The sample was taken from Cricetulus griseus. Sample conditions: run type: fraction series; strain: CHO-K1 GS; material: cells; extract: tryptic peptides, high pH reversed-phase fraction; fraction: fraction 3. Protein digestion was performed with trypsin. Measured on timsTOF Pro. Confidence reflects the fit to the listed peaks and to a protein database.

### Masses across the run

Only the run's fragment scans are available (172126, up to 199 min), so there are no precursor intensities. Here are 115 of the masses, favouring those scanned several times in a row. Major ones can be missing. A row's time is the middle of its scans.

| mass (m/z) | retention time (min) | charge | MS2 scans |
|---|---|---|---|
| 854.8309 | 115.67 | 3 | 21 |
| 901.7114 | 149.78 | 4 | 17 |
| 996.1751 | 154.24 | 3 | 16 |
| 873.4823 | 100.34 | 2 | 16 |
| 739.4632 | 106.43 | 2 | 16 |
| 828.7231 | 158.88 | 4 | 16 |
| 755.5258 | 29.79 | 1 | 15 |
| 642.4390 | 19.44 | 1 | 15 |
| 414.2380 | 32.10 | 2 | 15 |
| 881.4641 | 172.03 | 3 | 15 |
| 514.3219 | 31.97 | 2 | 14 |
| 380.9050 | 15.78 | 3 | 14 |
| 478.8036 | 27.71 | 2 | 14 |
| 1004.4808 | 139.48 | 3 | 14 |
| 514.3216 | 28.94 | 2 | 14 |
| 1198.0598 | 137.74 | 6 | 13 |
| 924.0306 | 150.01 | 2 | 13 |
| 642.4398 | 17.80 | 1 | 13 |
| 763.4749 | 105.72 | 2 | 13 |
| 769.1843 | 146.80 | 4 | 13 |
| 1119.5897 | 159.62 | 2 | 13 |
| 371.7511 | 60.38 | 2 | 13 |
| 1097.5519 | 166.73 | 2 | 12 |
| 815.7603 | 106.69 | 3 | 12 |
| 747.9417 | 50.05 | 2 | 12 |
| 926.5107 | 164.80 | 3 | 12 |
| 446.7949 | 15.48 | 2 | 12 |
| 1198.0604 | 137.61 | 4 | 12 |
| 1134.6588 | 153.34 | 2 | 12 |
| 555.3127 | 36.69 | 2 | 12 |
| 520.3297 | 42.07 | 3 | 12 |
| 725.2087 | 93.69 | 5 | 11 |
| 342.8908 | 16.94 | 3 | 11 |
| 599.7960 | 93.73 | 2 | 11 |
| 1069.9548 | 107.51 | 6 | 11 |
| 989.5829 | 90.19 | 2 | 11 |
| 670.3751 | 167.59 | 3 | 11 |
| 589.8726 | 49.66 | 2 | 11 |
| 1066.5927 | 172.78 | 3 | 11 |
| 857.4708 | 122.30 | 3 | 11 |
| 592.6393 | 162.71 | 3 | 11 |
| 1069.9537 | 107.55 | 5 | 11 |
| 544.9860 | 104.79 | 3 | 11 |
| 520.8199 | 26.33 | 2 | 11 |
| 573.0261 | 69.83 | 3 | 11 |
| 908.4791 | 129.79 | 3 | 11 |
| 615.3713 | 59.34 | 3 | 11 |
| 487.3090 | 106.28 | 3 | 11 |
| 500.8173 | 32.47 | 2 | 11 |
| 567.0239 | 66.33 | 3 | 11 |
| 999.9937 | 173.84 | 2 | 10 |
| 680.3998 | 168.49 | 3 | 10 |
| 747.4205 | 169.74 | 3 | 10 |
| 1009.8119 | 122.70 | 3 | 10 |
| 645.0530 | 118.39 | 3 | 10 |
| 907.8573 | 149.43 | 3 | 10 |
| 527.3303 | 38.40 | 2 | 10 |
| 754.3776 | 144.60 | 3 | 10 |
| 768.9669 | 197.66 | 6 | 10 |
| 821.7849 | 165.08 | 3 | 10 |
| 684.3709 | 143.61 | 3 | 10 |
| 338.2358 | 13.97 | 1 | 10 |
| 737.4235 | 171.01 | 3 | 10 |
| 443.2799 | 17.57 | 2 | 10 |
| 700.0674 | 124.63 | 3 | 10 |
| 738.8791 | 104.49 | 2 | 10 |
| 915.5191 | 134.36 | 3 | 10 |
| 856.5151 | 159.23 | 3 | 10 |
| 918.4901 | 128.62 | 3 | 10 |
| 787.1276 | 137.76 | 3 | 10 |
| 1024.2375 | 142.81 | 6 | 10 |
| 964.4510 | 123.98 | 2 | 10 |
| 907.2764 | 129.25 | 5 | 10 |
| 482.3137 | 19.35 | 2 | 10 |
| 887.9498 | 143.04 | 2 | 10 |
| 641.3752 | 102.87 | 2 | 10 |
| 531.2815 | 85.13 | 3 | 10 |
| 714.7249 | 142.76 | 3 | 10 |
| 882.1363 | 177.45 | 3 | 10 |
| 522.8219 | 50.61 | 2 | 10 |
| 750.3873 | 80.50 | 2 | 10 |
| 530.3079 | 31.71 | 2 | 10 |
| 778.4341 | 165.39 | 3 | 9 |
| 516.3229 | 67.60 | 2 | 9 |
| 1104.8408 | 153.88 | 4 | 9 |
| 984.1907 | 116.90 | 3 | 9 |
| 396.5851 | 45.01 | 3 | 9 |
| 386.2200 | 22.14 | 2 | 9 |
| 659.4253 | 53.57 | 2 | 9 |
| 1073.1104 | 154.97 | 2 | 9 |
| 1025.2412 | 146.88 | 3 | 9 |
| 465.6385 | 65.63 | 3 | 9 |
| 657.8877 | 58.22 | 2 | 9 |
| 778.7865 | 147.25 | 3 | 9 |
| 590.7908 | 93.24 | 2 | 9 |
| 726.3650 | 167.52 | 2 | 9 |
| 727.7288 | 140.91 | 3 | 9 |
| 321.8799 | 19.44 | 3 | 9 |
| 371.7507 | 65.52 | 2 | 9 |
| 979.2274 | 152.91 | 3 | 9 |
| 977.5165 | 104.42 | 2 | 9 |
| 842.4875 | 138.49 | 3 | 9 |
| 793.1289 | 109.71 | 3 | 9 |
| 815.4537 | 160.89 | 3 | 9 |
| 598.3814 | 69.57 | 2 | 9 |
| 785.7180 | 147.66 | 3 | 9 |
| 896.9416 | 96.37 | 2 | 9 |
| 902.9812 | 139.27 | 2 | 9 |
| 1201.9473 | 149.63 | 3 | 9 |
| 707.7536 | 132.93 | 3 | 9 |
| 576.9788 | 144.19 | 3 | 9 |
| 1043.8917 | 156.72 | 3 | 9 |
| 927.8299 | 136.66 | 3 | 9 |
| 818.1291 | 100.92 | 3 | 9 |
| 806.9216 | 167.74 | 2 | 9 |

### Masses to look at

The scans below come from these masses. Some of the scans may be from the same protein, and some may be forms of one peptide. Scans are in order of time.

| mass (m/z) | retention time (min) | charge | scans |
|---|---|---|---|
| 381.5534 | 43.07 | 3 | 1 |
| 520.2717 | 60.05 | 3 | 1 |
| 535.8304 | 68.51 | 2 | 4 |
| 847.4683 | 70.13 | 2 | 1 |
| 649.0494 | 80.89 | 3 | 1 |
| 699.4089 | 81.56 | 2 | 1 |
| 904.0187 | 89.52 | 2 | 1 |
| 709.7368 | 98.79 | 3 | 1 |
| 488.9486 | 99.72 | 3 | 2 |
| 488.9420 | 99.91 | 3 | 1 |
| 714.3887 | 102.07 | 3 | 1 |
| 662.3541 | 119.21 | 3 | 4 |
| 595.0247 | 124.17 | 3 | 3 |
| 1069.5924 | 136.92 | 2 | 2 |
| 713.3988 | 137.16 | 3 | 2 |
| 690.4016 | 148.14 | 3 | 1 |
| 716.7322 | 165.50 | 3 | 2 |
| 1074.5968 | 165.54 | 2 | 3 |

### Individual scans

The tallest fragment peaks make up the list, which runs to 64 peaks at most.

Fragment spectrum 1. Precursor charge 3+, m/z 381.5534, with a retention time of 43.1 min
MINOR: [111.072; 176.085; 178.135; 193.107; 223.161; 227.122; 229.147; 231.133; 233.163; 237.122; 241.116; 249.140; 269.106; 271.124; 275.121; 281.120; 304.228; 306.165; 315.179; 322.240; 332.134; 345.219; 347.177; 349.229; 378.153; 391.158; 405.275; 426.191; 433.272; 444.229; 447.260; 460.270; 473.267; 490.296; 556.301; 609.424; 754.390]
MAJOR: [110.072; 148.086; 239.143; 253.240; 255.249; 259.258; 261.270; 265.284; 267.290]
Matched peaks:
306.17: y2 +MR
556.30: y4 +LH
433.27: b1 +[TMTpro]-Q
490.30: b2 +G
426.19: y3-NH3
347.18: y6-NH3(2+)
473.27: b2-NH3
405.28: a1
110.07: imm H
Best hit: [TMTpro]-QGPLHMR (very weak)
Source protein: HotDog ACOT-type domain-containing protein (Acot9, A0A8C2LB73), if the peptide is right

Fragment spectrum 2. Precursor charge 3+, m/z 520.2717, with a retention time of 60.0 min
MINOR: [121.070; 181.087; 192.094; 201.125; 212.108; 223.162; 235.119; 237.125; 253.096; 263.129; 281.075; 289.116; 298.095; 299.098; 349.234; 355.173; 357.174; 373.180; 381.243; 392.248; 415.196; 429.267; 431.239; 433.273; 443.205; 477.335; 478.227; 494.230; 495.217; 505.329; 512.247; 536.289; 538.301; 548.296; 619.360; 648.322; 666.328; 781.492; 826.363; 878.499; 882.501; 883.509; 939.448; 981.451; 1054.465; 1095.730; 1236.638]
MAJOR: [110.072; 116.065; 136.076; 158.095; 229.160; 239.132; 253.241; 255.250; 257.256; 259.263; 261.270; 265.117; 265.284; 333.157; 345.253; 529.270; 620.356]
Matched peaks:
529.27: y4
666.33: y5 +H
826.36: y6 +C[Carbamidomethyl]
939.45: y7 +I
1054.47: y8 +D
392.25: b1 +[TMTpro]-S
505.33: b2 +L
620.36: b3 +D
158.10: y1-NH3
415.20: y3-NH3
512.25: y4-NH3
648.32: y5-H2O
477.34: a2
110.07: imm H
Best hit: [TMTpro]-SLDIC[Carbamidomethyl]HPQER (very strong)
Source protein: HotDog ACOT-type domain-containing protein (Acot9, A0A8C2LB73)

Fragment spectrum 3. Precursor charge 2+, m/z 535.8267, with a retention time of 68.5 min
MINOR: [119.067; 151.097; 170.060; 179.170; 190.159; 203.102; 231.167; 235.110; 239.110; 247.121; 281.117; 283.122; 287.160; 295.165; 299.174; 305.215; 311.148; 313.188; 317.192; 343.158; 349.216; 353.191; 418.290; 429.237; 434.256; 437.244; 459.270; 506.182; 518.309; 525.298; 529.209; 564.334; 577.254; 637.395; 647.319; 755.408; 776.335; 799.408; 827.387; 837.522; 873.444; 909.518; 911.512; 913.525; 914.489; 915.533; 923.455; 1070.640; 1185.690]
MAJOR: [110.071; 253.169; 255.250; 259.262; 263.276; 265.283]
Matched peaks: none
Best hit: no peptide assigned

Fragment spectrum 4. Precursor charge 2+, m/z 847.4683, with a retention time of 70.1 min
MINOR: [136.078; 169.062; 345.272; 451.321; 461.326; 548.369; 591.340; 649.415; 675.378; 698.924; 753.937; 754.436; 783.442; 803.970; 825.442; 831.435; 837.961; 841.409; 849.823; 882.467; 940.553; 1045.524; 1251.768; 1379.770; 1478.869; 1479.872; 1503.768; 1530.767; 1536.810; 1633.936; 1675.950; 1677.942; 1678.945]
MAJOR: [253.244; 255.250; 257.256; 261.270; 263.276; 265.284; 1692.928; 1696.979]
Matched peaks:
451.32: y1 +K[TMTpro]
548.37: y2 +P
649.42: y3 +T
940.55: y5 +QY
591.34: b3 +[TMTpro]-TQG
882.47: b5 +YQ
1045.52: b6 +Y
136.08: imm Y
Best hit: [TMTpro]-TQGYQYTPK[TMTpro] (moderate)
Source protein: HotDog ACOT-type domain-containing protein (Acot9, A0A8C2LB73), if the peptide is right

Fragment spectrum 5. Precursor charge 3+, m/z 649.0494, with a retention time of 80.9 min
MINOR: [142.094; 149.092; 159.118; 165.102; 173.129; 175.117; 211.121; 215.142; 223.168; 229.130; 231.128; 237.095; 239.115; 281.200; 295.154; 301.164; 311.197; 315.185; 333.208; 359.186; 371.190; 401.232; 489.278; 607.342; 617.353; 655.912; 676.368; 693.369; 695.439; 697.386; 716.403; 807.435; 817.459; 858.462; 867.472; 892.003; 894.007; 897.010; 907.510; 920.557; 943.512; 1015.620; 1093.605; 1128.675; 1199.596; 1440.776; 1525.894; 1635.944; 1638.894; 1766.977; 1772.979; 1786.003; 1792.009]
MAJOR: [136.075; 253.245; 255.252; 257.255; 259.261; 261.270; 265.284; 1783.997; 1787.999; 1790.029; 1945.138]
Matched peaks:
175.12: y1 +R
489.28: y4 +NTV
716.40: y6 +VQ
817.46: y7 +T
1093.61: y9 +YL
1525.89: y10 +K[TMTpro]
1015.62: b3 +[TMTpro]-DK[TMTpro]Y
1128.68: b4 +L
655.91: b6-H2O(2+)
1945.14: p
136.08: imm Y
Best hit: [TMTpro]-DK[TMTpro]YLTVQNTVR (strong)
Source protein: HotDog ACOT-type domain-containing protein (Acot9, A0A8C2LB73)

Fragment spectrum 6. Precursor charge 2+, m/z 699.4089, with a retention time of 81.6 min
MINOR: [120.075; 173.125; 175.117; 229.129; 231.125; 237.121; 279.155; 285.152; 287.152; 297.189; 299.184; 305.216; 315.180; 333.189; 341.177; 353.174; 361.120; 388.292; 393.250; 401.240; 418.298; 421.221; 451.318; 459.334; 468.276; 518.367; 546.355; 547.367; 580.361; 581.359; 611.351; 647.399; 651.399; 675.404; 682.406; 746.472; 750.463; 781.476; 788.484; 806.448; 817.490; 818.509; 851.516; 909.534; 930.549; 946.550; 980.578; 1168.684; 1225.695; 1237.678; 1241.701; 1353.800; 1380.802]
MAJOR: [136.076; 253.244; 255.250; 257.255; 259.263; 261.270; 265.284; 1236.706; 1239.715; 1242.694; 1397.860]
Matched peaks:
175.12: y1 +R
468.28: b1 +[TMTpro]-Y
581.36: b2 +L
682.41: b3 +T
781.48: b4 +V
909.53: b5 +Q
136.08: imm Y
305.22: intact tag
Best hit: [TMTpro]-YLTVQNTVR (strong)
Source protein: HotDog ACOT-type domain-containing protein (Acot9, A0A8C2LB73)
Probable second peptide in the scan: [TMTpro]-LQTVAEK[TMTpro] [z=2] - y1 451.32, b2 546.36, y2 580.36, b3 647.40, y3 651.40, b4 746.47, y4 750.46, y5 851.52, b6 946.55

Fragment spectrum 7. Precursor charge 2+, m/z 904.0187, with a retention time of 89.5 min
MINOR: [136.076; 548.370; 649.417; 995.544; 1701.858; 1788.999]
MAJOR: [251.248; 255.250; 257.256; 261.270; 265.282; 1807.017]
Matched peaks:
548.37: y2 +PK[TMTpro]
649.42: y3 +T
995.54: b6
1807.02: p
136.08: imm Y
Best hit: [TMTpro]-LTQGYQYTPK[TMTpro] (strong)
Source protein: HotDog ACOT-type domain-containing protein (Acot9, A0A8C2LB73)

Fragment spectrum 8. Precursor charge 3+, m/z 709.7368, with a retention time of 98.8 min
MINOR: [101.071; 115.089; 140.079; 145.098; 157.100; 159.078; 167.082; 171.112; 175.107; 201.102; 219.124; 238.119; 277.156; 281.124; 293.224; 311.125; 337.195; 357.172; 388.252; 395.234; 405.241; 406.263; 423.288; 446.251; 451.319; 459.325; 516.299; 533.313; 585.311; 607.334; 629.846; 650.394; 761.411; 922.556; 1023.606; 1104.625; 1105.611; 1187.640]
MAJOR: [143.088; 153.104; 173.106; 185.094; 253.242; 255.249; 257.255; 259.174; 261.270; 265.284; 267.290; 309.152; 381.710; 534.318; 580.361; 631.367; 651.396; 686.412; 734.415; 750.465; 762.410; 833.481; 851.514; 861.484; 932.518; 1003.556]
Matched peaks:
451.32: y1 +K[TMTpro]
580.36: y2 +E
651.40: y3 +A
750.47: y4 +V
851.51: y5 +T
922.56: y6 +A
1023.61: y7 +T
406.26: b1 +[TMTpro]-T
534.32: b2 +Q
631.37: b3 +P
762.41: b4 +M
861.48: b5 +V
932.52: b6 +A
1003.56: b7 +A
1187.64: b9-H2O
734.42: a4
833.48: a5
101.07: imm Q
Best hit: [TMTpro]-TQPMVAATTATVAEK[TMTpro] (very strong)
Source protein: Methyl-CpG-binding protein 2 (A0A8C2MGK3)

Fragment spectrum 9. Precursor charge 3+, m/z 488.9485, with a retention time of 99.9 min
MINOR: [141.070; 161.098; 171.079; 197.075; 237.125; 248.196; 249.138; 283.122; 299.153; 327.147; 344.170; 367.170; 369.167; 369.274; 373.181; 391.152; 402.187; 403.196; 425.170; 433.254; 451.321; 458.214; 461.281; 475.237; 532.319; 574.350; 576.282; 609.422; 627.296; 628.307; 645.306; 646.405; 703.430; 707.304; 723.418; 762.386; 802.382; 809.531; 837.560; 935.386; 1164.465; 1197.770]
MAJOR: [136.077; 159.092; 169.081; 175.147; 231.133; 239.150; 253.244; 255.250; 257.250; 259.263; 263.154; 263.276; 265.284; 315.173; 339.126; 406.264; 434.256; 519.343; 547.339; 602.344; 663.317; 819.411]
Matched peaks:
475.24: y3 +NWR
576.28: y4 +T
663.32: y5 +S
762.39: y6 +V
819.41: y7 +G
434.26: b1 +[TMTpro]-E
547.34: b2 +I
646.41: b3 +V
703.43: b4 +G
344.17: y2-NH3
458.21: y3-NH3
645.31: y5-H2O
373.18: y6-NH3(2+)
802.38: y7-NH3
406.26: a1
519.34: a2
159.09: imm W
Best hit: [TMTpro]-EIVGVSTNWR (strong)
Source protein: HotDog ACOT-type domain-containing protein (Acot9, A0A8C2LB73)

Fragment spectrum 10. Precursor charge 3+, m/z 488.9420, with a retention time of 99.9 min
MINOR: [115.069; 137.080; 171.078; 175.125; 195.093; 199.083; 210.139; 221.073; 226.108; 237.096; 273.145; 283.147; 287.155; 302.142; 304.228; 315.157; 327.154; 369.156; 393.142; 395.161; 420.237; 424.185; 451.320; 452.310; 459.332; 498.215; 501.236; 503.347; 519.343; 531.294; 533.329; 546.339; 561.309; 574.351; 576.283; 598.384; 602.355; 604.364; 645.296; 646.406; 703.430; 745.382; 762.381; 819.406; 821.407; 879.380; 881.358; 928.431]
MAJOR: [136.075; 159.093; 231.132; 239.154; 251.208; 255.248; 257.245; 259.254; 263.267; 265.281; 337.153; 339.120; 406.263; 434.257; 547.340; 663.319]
The same precursor as scan 9 and at about the same time. The peaks in common include scan 9's b1, b2, b3, b4, y4, y5, y6 and y7.
Matched peaks:
576.28: y4
663.32: y5 +S
762.38: y6 +V
819.41: y7 +G
434.26: b1 +[TMTpro]-E
547.34: b2 +I
646.41: b3 +V
703.43: b4 +G
406.26: a1
519.34: a2
159.09: imm W
Best hit: [TMTpro]-EIVGVSTNWR (very strong)
Source protein: HotDog ACOT-type domain-containing protein (Acot9, A0A8C2LB73)

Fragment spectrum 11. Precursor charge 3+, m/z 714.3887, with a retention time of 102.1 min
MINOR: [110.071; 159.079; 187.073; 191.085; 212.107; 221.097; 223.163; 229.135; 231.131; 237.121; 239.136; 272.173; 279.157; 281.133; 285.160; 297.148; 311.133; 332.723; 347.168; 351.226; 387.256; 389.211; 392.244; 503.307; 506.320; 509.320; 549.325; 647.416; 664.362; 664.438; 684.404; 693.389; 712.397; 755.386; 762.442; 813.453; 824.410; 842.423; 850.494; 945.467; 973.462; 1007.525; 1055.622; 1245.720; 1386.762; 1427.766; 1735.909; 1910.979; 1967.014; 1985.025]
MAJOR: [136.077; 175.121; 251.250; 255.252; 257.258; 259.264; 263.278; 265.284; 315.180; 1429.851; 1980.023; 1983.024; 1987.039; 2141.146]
Matched peaks:
175.12: y1 +R
664.44: y3 +GK[TMTpro]
332.72: y3(2+)
1055.62: y6 +YLD
1386.76: y9 +SML
1735.91: y12 +YGE
755.39: b4
842.42: b5 +S
973.46: b6 +M
1967.01: b12
647.42: y3-NH3
762.44: y4-NH3
824.41: b5-H2O
945.47: a6
2141.15: p
136.08: imm Y
Best hit: [TMTpro]-TYGESMLYLDGK[TMTpro]R (strong)
Source protein: HotDog ACOT-type domain-containing protein (Acot9, A0A8C2LB73)

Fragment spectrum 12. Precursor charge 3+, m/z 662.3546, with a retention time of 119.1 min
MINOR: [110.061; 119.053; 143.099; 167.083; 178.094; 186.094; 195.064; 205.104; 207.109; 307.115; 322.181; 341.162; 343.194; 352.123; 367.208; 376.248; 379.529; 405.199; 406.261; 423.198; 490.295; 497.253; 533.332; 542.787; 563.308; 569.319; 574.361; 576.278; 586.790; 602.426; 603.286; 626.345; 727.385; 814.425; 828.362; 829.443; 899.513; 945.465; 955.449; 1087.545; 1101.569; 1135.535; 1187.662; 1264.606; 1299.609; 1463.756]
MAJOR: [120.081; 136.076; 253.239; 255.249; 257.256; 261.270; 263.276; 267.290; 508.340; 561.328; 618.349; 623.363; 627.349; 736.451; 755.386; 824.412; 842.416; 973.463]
Against scan 11, this peptide measures about 156.10 Da lighter. Shared peaks include that scan's b4, b5 and b6. Shifted by that mass: scan 11's y3 to 508.34 (y2 here), y6 to 899.51 (y5 here).
Matched peaks:
508.34: y2 +GK[TMTpro]
623.36: y3 +D
736.45: y4 +L
899.51: y5 +Y
406.26: b1 +[TMTpro]-T
569.32: b2 +Y
626.35: b3 +G
755.39: b4 +E
842.42: b5 +S
973.46: b6 +M
824.41: b5-H2O
955.45: b6-H2O
814.43: a5
945.47: a6
136.08: imm Y
Best hit: [TMTpro]-TYGESMLYLDGK[TMTpro] (very strong)
Source protein: HotDog ACOT-type domain-containing protein (Acot9, A0A8C2LB73)

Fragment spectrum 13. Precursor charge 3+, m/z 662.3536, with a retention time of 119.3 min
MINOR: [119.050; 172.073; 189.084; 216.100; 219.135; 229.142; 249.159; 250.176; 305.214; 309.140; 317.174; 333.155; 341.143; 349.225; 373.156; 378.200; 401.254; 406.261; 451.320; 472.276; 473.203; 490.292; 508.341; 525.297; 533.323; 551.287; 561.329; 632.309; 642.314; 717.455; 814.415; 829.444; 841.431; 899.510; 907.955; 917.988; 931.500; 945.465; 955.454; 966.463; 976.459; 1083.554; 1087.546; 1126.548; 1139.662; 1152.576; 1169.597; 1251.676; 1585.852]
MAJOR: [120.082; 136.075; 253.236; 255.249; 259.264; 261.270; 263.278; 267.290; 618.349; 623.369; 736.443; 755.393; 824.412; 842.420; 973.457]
Same precursor as scan 12 and at about the same time. Shared peaks include scan 12's b1, b4, b5, b6, y2, y3, y4 and y5.
Matched peaks:
451.32: y1 +K[TMTpro]
508.34: y2 +G
623.37: y3 +D
736.44: y4 +L
899.51: y5 +Y
406.26: b1 +[TMTpro]-T
755.39: b4 +YGE
842.42: b5 +S
973.46: b6 +M
824.41: b5-H2O
955.45: b6-H2O
945.47: a6
136.08: imm Y
305.21: intact tag
Best hit: [TMTpro]-TYGESMLYLDGK[TMTpro] (very strong)
Source protein: HotDog ACOT-type domain-containing protein (Acot9, A0A8C2LB73)

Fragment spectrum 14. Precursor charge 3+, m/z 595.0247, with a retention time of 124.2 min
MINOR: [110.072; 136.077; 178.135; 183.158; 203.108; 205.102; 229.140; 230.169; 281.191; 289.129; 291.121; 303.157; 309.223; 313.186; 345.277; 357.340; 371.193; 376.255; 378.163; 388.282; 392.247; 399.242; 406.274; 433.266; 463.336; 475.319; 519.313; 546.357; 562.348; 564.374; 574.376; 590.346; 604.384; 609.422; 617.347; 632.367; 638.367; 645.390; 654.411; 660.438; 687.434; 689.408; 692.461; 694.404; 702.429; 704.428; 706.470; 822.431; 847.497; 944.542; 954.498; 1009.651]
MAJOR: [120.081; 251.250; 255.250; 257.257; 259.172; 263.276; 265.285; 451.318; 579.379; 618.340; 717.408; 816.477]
Matched peaks:
451.32: y1 +K[TMTpro]
579.38: y2 +Q
692.46: y3 +L
392.25: b1 +[TMTpro]-S
618.34: b3 +PE
717.41: b4 +V
816.48: b5 +V
944.54: b6 +Q
562.35: y2-NH3
590.35: a3
120.08: imm F
Best hit: [TMTpro]-SPEVVQFLQK[TMTpro] (very strong)
Source protein: LOW QUALITY PROTEIN: regulatory factor X-associated protein isoform X2 (Rfxap, A0A9J7H9W6)

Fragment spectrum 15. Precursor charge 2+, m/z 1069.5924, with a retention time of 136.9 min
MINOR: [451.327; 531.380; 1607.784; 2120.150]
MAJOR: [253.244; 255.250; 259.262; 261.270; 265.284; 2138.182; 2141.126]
Matched peaks:
451.33: y1 +K[TMTpro]
1607.78: y11
531.38: b2 +[TMTpro]-IL
2138.18: p
Best hit: [TMTpro]-ILPPNSVWMEDTK[TMTpro] (weak)
Source protein: HotDog ACOT-type domain-containing protein (Acot9, A0A8C2LB73), if the peptide is right

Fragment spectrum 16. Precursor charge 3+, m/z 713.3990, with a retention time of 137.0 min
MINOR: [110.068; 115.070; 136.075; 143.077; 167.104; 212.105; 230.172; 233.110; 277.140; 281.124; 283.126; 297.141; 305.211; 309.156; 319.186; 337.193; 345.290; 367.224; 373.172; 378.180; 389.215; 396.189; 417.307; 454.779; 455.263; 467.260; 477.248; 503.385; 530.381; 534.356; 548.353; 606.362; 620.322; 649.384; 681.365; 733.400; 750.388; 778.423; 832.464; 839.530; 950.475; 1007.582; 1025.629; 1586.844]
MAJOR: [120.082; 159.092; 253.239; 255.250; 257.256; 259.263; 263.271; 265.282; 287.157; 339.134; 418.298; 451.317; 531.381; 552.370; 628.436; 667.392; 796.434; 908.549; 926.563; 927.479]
Matched peaks:
451.32: y1 +K[TMTpro]
552.37: y2 +T
667.39: y3 +D
796.43: y4 +E
927.48: y5 +M
418.30: b1 +[TMTpro]-I
531.38: b2 +L
628.44: b3 +P
839.53: b5 +PN
926.56: b6 +S
1025.63: b7 +V
534.36: y2-H2O
649.38: y3-H2O
778.42: y4-H2O
908.55: b6-H2O
503.39: a2
309.16: int(PPN)
396.19: int(PPNS)
159.09: imm W
Best hit: [TMTpro]-ILPPNSVWMEDTK[TMTpro] (very strong)
Source protein: HotDog ACOT-type domain-containing protein (Acot9, A0A8C2LB73)

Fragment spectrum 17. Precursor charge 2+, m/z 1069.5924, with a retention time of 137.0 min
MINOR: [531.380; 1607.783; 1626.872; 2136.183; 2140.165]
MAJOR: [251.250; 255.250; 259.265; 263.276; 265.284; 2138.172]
Matched peaks:
1607.78: y11
531.38: b2 +[TMTpro]-IL
2138.17: p
Best hit: [TMTpro]-ILPPNSVWMEDTK[TMTpro] (weak)
Source protein: HotDog ACOT-type domain-containing protein (Acot9, A0A8C2LB73), if the peptide is right

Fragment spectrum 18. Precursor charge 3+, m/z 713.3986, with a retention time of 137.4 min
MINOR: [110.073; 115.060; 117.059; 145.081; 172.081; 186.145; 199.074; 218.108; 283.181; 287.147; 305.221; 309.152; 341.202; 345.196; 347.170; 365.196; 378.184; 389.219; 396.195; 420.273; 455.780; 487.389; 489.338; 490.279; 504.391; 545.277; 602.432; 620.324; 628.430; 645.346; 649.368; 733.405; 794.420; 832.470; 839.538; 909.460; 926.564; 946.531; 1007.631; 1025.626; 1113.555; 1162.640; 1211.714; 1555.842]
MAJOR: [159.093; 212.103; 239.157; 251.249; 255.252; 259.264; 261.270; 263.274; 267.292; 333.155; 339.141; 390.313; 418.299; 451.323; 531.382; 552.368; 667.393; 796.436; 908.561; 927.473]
The same precursor as scan 16 and at about the same time. Recurring here: that scan's b5, b6, b7, y1, y2, y3, y4 and y5.
Matched peaks:
451.32: y1 +K[TMTpro]
552.37: y2 +T
667.39: y3 +D
796.44: y4 +E
927.47: y5 +M
1113.56: y6 +W
418.30: b1 +[TMTpro]-I
531.38: b2 +L
628.43: b3 +P
839.54: b5 +PN
926.56: b6 +S
1025.63: b7 +V
1211.71: b8 +W
909.46: y5-H2O
908.56: b6-H2O
1007.63: b7-H2O
159.09: imm W
Best hit: [TMTpro]-ILPPNSVWMEDTK[TMTpro] (very strong)
Source protein: HotDog ACOT-type domain-containing protein (Acot9, A0A8C2LB73)

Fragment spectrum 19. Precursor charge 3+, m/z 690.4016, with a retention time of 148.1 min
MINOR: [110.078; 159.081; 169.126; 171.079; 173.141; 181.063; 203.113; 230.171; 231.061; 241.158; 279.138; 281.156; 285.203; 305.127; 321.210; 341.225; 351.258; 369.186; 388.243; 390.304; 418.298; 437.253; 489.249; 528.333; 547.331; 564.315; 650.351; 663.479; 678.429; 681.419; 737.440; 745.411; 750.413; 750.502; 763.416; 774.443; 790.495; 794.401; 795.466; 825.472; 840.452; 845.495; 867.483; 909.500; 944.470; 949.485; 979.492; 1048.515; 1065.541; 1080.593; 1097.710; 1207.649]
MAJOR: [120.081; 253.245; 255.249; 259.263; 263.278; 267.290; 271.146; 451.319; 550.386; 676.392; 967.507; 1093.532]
Matched peaks:
451.32: y1 +K[TMTpro]
550.39: y2 +V
663.48: y3 +I
750.50: y4 +S
418.30: b1 +[TMTpro]-L
547.33: b2 +E
676.39: b3 +E
763.42: b4 +S
979.49: b6 +TD
1093.53: b7 +N
745.41: b4-H2O
390.30: a1
1065.54: a7
Best hit: [TMTpro]-LEESTDNILSIVK[TMTpro] (very strong)
Source protein: LOW QUALITY PROTEIN: regulatory factor X-associated protein isoform X2 (Rfxap, A0A9J7H9W6)

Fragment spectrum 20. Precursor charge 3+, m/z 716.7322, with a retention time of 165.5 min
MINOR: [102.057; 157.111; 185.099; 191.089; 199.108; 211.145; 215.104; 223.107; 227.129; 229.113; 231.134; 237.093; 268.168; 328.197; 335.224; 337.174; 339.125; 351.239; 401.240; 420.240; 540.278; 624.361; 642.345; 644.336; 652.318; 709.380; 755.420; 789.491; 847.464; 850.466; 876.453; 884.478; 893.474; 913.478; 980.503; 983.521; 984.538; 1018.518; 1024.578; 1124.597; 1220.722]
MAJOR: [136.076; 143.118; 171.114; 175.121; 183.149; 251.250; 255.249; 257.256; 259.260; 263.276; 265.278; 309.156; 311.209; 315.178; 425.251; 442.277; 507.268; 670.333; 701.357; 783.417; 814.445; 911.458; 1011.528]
Matched peaks:
175.12: y1 +R
442.28: y4 +PGL
644.34: y6 +SD
701.36: y7 +G
814.45: y8 +L
1024.58: y10 +LP
420.24: b1 +[TMTpro]-D
507.27: b2 +S
670.33: b3 +Y
783.42: b4 +I
1011.53: b6 +EV
1124.60: b7 +L
328.20: y3-NH3
425.25: y4-NH3
540.28: y5-NH3
893.47: y9-H2O
652.32: b3-H2O
642.35: a3
755.42: a4
136.08: imm Y
Best hit: [TMTpro]-DSYIEVLLPLGSDPGLR (very strong)
Source protein: HotDog ACOT-type domain-containing protein (Acot9, A0A8C2LB73)

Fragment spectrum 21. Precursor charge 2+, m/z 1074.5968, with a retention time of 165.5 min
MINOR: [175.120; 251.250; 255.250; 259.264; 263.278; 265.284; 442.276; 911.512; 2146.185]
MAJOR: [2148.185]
Matched peaks:
175.12: y1 +R
442.28: y4 +PGL
911.51: y9
2148.19: p
Best hit: [TMTpro]-DSYIEVLLPLGSDPGLR (weak)
Source protein: HotDog ACOT-type domain-containing protein (Acot9, A0A8C2LB73), if the peptide is right

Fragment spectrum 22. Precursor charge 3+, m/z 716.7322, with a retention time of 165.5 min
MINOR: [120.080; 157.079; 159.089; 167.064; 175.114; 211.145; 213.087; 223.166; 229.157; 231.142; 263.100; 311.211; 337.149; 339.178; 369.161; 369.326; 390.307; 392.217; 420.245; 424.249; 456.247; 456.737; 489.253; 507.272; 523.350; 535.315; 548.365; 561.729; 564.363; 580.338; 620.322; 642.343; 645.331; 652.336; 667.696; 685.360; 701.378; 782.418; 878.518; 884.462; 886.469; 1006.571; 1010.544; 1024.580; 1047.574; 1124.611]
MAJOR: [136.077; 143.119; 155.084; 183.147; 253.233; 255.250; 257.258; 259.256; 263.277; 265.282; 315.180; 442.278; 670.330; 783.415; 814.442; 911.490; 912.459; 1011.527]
The same precursor as scan 20 and at about the same time. The peaks in common include scan 20's b2, b3, b4, b6, b7, y4, y8 and y10.
Matched peaks:
442.28: y4
814.44: y8
911.49: y9 +P
456.25: y9(2+)
1024.58: y10 +L
420.25: b1 +[TMTpro]-D
507.27: b2 +S
670.33: b3 +Y
783.42: b4 +I
912.46: b5 +E
1011.53: b6 +V
1124.61: b7 +L
1006.57: y10-H2O
652.34: b3-H2O
642.34: a3
884.46: a5
183.15: int(LP-CO)
211.15: int(LP)
213.09: int(DP)
136.08: imm Y
Best hit: [TMTpro]-DSYIEVLLPLGSDPGLR (very strong)
Source protein: HotDog ACOT-type domain-containing protein (Acot9, A0A8C2LB73)

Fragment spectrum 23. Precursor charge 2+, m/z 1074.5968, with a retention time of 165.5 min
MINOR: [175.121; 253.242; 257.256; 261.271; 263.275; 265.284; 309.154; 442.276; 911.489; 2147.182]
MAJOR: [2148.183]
Matched peaks:
175.12: y1 +R
442.28: y4 +PGL
911.49: y9
2148.18: p
Best hit: [TMTpro]-DSYIEVLLPLGSDPGLR (weak)
Source protein: HotDog ACOT-type domain-containing protein (Acot9, A0A8C2LB73), if the peptide is right

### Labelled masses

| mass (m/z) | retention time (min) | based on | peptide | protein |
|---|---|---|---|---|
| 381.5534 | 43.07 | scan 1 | [TMTpro]-QGPLHMR (only a guess) | Acot9, if the peptide is right |
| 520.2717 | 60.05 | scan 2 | [TMTpro]-SLDIC[Carbamidomethyl]HPQER | Acot9 |
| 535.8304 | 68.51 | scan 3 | unlabelled | - |
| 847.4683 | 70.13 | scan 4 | [TMTpro]-TQGYQYTPK[TMTpro] (uncertain) | Acot9, if the peptide is right |
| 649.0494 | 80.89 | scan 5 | [TMTpro]-DK[TMTpro]YLTVQNTVR | Acot9 |
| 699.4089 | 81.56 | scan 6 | [TMTpro]-YLTVQNTVR | Acot9 |
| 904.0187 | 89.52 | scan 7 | [TMTpro]-LTQGYQYTPK[TMTpro] | Acot9 |
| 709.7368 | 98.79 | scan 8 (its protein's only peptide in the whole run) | [TMTpro]-TQPMVAATTATVAEK[TMTpro] | Methyl-CpG-binding protein 2 (A0A8C2MGK3) (rests on one peptide) |
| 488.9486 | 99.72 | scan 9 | [TMTpro]-EIVGVSTNWR | Acot9 |
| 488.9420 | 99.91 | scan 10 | [TMTpro]-EIVGVSTNWR | Acot9 |
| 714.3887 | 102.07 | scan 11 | [TMTpro]-TYGESMLYLDGK[TMTpro]R | Acot9 |
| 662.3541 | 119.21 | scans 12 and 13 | [TMTpro]-TYGESMLYLDGK[TMTpro] | Acot9 |
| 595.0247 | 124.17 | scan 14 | [TMTpro]-SPEVVQFLQK[TMTpro] | Rfxap |
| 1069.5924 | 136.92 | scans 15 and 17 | [TMTpro]-ILPPNSVWMEDTK[TMTpro] (uncertain) | Acot9, if the peptide is right |
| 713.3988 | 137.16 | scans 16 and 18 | [TMTpro]-ILPPNSVWMEDTK[TMTpro] | Acot9 |
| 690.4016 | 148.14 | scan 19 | [TMTpro]-LEESTDNILSIVK[TMTpro] | Rfxap |
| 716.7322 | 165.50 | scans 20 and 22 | [TMTpro]-DSYIEVLLPLGSDPGLR | Acot9 |
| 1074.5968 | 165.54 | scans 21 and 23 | [TMTpro]-DSYIEVLLPLGSDPGLR (uncertain) | Acot9, if the peptide is right |

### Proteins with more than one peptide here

- Scans 2, 5, 6, 7, 9, 10, 11, 12, 13, 16, 18, 20 and 22: 9 peptides of HotDog ACOT-type domain-containing protein (Acot9, A0A8C2LB73). These scans cover residues 36-45, 60-69, 99-126, 295-307, 310-319 and 423-435 of its 454 residues. Scans 1, 4, 15, 17, 21 and 23 may belong here too.
- Scans 14 and 19: 2 peptides of LOW QUALITY PROTEIN: regulatory factor X-associated protein isoform X2 (Rfxap, A0A9J7H9W6). These scans cover residues 182-194 and 224-233 of its 255 residues.